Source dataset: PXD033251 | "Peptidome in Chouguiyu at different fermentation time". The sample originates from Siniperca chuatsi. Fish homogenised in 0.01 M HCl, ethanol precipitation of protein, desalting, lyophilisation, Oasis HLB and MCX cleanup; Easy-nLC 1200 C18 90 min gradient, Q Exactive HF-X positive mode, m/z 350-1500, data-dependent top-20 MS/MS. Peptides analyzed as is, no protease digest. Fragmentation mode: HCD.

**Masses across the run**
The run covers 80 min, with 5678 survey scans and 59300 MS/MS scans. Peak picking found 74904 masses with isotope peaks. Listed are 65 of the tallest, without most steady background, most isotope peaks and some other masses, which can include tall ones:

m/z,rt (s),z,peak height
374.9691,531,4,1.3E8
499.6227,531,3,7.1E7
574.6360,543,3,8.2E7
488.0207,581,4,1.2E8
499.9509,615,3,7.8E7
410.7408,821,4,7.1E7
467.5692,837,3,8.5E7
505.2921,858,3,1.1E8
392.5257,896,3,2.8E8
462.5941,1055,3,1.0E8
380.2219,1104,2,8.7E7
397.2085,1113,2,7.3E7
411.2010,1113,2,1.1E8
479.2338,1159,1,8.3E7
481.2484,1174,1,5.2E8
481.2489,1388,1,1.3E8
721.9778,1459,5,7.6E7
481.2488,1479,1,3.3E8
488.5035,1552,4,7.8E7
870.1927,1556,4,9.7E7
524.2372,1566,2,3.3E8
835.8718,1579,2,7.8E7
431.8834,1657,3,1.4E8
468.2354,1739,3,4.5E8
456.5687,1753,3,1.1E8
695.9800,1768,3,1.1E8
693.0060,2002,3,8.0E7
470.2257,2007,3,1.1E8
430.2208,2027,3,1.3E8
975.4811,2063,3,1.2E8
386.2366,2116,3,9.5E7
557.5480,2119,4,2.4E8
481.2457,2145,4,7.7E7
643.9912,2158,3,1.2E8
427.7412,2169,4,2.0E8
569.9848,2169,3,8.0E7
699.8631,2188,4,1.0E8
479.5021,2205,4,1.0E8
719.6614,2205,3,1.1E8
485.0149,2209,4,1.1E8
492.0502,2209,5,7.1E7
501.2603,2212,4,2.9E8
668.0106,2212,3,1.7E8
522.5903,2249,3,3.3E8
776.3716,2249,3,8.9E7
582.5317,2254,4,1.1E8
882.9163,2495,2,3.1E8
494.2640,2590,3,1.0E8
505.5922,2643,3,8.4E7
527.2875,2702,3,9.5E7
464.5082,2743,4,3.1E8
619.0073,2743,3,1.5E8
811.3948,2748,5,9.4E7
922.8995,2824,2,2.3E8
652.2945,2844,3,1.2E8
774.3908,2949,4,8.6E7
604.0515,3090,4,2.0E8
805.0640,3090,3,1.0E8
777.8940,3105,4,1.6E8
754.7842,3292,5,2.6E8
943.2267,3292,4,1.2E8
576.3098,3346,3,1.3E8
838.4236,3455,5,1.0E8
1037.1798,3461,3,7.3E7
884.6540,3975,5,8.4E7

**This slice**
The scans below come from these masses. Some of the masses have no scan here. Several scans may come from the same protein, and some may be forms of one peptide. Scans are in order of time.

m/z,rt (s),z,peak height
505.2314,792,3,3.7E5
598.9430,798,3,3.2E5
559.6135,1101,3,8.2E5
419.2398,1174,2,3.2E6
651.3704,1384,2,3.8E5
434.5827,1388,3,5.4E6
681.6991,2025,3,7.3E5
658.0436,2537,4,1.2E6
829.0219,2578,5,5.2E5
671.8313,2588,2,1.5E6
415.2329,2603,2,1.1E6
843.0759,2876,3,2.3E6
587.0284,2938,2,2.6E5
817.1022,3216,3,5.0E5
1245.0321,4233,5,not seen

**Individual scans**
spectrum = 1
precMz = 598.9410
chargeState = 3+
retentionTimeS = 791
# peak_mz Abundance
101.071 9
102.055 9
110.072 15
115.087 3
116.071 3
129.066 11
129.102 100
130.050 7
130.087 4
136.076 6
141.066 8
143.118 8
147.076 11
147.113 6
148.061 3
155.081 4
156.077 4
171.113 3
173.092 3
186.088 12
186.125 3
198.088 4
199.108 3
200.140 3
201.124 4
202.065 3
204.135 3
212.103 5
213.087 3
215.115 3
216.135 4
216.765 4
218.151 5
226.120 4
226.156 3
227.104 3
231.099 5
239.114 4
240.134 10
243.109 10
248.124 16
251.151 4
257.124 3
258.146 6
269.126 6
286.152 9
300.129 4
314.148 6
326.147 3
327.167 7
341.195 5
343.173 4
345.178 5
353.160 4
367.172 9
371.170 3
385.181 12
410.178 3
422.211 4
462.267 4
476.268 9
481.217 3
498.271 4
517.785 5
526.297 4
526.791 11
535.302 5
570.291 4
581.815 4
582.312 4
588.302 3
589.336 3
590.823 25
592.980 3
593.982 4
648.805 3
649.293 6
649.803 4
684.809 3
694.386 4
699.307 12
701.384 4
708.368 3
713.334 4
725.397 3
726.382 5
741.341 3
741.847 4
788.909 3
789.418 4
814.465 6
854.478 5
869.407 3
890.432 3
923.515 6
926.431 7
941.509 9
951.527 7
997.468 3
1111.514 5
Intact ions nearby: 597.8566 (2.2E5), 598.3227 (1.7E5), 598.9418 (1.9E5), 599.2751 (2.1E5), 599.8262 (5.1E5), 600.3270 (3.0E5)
Rank 1: unassigned

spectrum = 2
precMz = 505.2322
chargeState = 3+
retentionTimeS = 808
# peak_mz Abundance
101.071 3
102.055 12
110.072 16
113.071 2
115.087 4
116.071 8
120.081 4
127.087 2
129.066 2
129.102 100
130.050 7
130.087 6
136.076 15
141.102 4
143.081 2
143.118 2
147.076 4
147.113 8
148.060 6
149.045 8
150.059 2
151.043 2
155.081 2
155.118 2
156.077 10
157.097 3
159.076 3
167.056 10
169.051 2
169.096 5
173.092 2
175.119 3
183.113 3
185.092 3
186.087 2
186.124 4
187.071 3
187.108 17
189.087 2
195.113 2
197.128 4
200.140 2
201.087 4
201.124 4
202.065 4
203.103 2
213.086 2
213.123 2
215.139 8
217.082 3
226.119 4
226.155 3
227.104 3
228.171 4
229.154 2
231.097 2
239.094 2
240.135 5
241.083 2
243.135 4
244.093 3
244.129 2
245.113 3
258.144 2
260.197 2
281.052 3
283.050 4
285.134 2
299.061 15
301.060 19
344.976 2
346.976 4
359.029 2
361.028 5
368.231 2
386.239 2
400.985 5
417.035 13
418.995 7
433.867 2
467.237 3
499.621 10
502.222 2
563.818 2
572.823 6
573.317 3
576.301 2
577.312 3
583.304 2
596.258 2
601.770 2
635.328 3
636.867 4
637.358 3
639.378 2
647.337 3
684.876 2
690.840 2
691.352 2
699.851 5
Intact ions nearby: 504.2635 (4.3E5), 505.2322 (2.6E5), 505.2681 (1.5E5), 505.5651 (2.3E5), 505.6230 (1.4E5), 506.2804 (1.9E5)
Rank 1: unknown

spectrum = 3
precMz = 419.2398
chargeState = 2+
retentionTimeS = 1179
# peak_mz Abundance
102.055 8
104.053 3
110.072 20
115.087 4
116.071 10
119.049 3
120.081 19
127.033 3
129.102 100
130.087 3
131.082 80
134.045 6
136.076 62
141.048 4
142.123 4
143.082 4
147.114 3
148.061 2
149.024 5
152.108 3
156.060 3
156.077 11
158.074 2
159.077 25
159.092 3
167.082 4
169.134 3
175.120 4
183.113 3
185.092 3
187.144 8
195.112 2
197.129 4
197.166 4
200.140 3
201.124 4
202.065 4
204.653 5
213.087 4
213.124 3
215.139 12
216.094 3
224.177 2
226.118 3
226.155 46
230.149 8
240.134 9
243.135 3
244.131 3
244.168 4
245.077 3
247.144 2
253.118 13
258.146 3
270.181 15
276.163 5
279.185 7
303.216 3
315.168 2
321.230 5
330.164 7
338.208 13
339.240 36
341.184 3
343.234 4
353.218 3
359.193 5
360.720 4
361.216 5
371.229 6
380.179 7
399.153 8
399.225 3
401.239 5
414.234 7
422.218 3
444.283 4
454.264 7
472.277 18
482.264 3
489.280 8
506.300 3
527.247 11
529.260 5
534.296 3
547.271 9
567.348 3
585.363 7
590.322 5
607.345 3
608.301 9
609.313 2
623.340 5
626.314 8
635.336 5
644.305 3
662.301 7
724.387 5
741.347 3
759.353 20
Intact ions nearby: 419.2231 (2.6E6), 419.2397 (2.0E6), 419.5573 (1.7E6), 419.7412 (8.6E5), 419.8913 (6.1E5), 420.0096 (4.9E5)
Rank 1: LTKEIYA
Conf.: likely, 80%
Other possibilities: none of these, unlikely, 20%
Labelled peaks: {"immonium E": 102.055, "immonium Y": 136.076, "a2": 187.144, "b2-H2O": 197.129, "b2": 215.139, "y2": 253.118, "b3": 343.234, "a4": 444.283, "b4-H2O": 454.264, "b4": 472.277, "b5-H2O": 567.348, "b5": 585.363, "y5": 623.340, "y6": 724.387}

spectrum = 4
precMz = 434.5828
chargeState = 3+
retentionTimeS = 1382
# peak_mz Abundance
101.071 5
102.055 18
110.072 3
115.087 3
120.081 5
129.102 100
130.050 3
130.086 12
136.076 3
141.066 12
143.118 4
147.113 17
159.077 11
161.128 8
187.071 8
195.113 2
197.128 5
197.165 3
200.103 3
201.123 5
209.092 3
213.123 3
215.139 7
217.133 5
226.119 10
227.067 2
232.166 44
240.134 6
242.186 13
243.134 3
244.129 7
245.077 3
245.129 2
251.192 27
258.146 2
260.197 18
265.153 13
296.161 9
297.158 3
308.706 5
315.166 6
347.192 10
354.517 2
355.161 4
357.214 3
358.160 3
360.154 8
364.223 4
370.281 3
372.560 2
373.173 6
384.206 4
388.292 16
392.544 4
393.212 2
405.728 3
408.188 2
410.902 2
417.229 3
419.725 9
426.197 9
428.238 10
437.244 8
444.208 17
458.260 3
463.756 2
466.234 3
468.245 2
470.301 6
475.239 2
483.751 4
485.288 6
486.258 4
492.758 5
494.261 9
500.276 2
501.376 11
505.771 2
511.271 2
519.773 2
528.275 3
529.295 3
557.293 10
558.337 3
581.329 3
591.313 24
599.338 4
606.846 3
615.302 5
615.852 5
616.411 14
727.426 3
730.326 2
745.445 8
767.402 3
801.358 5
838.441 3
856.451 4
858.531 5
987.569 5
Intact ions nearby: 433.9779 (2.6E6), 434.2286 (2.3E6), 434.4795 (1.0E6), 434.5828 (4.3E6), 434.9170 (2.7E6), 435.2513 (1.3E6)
Rank 1: ADKEIEDLKIK
Conf.: probable, 90%
Protein: Troponin I (B9VJM2, Siniperca chuatsi)
Labelled peaks: {"immonium E": 102.055, "y1-H2O": 129.102, "y1-NH3": 130.086, "y1": 147.113, "a2": 159.077, "b2": 187.071, "y2-H2O": 242.186, "y4 2+": 251.192, "y2": 260.197, "b3-H2O": 297.158, "y5 2+": 308.706, "b3": 315.166, "internal-DKE-H2O": 355.161, "internal-DLK": 357.214, "internal-IED": 358.160, "y6-H2O 2+": 364.223, "y3-H2O": 370.281, "y9 3+": 372.560, "internal-DKE": 373.173, "y3": 388.292, "y10 3+": 410.902, "b4-H2O": 426.197, "b4": 444.208, "internal-DLKI": 470.301, "y8-H2O 2+": 485.288, "internal-DKEI": 486.258, "y4": 501.376, "a5": 529.295, "b5": 557.293, "y9 2+": 558.337, "y10-H2O 2+": 606.846, "y10 2+": 615.852, "y6": 745.445, "b7": 801.358, "y7": 858.531, "y8": 987.569}

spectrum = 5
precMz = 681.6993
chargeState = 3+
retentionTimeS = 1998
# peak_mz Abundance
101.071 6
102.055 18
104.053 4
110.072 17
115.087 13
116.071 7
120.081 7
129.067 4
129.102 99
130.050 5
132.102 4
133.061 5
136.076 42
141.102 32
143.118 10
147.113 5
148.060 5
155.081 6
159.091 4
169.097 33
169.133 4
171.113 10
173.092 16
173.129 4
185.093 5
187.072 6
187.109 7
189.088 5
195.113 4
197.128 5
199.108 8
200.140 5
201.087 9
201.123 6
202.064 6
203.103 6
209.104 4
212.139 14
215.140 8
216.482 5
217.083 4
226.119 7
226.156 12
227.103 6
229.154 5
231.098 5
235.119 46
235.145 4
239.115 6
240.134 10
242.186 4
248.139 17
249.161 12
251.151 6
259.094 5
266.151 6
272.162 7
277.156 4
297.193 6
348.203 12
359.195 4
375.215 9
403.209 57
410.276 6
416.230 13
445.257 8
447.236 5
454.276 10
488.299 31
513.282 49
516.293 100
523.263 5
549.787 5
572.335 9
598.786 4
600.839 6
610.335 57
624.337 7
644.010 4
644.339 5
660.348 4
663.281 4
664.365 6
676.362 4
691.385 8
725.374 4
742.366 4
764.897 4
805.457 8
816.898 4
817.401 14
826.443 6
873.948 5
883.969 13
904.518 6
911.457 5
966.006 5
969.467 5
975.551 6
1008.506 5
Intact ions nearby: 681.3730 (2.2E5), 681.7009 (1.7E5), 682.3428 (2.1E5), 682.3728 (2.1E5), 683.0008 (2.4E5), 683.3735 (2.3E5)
Rank 1: unknown

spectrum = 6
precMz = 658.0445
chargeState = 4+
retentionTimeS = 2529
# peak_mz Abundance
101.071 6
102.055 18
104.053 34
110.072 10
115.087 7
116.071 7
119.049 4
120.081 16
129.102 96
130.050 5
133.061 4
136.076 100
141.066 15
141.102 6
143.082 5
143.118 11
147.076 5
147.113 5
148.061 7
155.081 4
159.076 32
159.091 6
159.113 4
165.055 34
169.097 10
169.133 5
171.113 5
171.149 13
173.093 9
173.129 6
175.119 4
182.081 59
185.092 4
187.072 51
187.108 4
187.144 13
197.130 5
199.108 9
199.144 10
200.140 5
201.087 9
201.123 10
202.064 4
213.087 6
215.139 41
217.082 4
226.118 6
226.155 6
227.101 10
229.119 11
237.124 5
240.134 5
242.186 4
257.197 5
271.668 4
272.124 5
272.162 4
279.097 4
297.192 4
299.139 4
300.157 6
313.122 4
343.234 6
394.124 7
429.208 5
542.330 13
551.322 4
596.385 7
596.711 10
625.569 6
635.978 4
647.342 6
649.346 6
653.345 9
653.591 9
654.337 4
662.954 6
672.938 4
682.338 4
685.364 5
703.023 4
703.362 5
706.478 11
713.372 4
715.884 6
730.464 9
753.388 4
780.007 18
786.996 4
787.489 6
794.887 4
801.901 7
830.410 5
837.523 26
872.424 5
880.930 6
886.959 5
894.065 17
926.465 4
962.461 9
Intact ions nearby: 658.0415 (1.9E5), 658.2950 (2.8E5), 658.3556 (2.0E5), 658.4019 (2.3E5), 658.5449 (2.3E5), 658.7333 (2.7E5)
Rank 1: no peptide assigned

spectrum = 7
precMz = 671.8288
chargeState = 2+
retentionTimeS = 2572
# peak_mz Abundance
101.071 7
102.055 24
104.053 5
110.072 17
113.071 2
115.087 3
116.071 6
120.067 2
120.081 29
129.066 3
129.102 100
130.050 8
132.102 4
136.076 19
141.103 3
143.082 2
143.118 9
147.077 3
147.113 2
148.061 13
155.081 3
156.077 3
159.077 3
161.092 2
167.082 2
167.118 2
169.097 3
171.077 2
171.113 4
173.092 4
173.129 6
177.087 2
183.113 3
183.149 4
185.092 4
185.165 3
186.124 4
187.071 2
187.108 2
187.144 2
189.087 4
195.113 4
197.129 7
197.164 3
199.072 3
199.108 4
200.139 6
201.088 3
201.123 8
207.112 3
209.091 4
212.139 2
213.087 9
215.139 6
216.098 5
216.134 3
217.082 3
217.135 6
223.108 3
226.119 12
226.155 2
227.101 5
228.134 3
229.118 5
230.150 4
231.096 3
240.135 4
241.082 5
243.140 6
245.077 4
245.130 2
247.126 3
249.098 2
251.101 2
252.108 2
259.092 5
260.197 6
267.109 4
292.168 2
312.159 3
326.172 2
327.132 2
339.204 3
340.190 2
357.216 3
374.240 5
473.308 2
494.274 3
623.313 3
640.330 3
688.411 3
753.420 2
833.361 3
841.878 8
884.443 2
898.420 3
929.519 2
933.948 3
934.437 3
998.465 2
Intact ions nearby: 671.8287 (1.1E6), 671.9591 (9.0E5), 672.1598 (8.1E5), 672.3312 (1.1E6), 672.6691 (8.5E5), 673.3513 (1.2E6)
Rank 1: unknown

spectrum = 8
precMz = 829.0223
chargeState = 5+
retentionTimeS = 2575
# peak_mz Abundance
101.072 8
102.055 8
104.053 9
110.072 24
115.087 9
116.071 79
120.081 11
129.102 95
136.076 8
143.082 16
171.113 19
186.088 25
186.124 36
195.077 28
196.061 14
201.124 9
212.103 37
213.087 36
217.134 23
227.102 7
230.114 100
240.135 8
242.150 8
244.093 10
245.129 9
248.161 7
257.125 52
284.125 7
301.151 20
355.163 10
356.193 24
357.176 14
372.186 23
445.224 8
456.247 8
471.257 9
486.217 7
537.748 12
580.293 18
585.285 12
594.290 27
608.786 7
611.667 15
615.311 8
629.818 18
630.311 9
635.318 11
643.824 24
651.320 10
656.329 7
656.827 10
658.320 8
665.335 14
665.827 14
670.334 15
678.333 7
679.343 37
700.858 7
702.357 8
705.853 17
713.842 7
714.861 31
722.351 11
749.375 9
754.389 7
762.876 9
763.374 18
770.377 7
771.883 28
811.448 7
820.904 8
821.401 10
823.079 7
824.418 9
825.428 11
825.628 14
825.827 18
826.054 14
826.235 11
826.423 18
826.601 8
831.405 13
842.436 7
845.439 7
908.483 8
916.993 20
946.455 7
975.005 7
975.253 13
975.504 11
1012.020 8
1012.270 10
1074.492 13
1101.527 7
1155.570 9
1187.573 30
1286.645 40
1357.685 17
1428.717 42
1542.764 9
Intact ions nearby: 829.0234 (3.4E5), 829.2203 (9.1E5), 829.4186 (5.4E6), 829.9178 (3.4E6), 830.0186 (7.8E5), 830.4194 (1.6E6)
Rank 1: not identified
Seems to contain ions of: GKMQGSLEDQIVAANP/2 at m/z 829.42, with y1 116.071, b2 186.124, y2 230.114, y3 301.151, y4 372.186, b4 445.224, y5 471.257, b7 702.357, b8 831.405, b10 1074.492, b11 1187.573, b12 1286.645, b13 1357.685, b14 1428.717, b15 1542.764

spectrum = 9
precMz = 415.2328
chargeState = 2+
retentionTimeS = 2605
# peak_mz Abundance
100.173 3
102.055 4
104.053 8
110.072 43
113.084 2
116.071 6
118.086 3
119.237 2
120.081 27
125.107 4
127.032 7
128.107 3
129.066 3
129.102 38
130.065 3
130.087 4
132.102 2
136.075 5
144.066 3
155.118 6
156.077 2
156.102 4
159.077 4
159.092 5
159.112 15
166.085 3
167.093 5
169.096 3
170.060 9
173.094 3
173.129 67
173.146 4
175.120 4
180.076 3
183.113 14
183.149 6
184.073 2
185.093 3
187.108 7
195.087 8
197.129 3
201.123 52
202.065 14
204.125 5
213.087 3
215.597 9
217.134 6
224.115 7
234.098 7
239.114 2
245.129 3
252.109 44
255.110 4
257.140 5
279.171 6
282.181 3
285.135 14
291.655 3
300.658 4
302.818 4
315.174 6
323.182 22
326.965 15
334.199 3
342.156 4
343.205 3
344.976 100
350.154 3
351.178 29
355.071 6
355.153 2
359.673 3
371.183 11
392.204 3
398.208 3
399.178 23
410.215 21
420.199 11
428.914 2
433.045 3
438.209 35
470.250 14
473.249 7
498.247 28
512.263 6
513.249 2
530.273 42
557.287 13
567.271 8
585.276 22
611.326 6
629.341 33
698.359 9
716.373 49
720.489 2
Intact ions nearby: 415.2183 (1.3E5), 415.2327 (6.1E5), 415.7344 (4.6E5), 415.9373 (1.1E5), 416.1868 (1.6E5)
Rank 1: none found

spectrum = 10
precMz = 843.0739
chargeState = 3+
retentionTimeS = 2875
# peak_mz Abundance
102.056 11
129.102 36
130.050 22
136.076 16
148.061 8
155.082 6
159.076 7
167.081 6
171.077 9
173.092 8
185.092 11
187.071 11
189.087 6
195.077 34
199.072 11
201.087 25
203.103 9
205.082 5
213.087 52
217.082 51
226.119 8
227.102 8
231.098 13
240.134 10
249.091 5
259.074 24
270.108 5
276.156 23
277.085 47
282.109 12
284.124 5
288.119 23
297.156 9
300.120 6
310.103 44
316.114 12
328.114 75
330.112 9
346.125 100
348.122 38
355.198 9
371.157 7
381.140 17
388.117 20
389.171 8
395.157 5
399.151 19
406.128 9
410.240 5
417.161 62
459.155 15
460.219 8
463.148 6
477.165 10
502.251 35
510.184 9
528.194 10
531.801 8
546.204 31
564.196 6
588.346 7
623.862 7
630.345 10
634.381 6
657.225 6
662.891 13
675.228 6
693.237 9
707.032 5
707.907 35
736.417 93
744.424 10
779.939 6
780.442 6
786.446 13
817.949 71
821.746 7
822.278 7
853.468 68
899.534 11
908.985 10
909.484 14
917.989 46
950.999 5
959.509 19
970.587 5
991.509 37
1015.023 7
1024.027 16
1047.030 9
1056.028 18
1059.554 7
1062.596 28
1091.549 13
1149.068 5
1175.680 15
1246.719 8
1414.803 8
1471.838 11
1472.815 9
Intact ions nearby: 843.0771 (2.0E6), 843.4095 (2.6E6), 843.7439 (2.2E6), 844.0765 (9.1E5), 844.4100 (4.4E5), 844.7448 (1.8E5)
Rank 1: no confident match

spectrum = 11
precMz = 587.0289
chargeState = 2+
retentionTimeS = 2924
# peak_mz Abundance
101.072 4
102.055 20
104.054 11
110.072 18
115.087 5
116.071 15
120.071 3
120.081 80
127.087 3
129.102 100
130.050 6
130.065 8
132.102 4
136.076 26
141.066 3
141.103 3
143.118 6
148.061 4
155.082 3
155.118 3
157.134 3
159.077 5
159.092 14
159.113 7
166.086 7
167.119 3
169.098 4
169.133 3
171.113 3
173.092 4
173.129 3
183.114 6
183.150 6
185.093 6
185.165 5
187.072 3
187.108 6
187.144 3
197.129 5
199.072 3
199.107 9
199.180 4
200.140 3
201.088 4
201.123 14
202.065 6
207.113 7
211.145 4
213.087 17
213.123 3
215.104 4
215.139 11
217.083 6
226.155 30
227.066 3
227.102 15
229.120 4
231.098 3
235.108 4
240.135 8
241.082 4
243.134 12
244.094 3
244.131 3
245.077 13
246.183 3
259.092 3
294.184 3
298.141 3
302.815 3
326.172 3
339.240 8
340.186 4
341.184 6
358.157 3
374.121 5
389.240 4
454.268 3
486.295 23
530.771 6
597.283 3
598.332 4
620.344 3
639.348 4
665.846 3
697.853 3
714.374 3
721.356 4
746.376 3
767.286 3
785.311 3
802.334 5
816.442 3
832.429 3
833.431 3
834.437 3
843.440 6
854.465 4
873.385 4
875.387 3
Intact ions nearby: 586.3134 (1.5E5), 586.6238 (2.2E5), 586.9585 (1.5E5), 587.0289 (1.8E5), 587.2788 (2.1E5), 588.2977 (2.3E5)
Rank 1: unassigned

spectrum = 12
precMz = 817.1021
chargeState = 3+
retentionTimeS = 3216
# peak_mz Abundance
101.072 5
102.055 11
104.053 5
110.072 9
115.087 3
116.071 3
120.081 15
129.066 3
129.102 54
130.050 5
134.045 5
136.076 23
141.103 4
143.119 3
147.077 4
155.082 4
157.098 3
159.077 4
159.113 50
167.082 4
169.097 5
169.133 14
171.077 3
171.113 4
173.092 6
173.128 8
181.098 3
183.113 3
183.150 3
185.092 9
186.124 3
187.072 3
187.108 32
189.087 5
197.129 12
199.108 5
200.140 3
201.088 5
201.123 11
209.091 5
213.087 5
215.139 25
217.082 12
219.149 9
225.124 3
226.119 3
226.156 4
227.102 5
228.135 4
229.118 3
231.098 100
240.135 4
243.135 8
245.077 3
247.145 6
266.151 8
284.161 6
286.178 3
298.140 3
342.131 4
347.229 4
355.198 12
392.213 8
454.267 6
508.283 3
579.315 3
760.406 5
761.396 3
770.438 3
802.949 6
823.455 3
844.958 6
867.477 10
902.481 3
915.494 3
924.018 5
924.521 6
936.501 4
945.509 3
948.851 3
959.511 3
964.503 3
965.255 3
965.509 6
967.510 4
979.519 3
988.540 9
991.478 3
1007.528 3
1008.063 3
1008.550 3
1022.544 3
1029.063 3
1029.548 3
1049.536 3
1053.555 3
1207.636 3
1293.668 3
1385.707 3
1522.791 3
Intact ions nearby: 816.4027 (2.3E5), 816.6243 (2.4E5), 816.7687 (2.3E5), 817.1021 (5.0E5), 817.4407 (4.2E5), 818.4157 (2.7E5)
Rank 1: no peptide assigned

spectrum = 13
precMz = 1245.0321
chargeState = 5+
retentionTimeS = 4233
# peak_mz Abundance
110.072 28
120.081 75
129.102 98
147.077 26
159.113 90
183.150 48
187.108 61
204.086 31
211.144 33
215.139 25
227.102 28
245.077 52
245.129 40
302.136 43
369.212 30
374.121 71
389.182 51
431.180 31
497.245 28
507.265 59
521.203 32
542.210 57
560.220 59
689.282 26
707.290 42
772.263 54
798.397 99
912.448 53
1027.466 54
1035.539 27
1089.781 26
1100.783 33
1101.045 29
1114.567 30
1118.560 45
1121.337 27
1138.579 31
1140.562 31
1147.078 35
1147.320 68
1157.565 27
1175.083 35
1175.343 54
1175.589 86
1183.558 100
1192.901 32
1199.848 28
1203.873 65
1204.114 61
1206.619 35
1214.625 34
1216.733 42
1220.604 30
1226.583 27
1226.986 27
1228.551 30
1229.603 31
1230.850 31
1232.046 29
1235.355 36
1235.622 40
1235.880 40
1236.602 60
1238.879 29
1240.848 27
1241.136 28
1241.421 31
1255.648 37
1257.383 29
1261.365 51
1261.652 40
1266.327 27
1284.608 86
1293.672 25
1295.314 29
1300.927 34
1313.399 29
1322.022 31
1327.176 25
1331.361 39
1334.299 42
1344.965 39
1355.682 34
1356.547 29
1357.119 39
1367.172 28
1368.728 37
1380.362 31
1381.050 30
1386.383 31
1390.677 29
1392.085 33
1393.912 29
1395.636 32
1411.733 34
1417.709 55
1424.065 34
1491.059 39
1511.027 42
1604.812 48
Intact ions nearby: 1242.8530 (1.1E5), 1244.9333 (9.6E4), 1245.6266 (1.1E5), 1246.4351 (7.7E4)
Rank 1: no confident match

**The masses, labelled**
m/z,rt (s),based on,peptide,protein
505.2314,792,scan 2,unassigned,-
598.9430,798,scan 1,unassigned,-
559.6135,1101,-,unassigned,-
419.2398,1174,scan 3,LTKEIYA (uncertain),-
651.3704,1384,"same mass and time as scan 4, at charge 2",ADKEIEDLKIK,Troponin I (B9VJM2)
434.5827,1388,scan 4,ADKEIEDLKIK,Troponin I (B9VJM2)
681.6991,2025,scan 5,unassigned,-
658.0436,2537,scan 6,unassigned,-
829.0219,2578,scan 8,unassigned,-
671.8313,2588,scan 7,unassigned,-
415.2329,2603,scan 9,unassigned,-
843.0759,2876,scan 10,unassigned,-
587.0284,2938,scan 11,unassigned,-
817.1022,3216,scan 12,unassigned,-
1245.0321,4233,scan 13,unassigned,-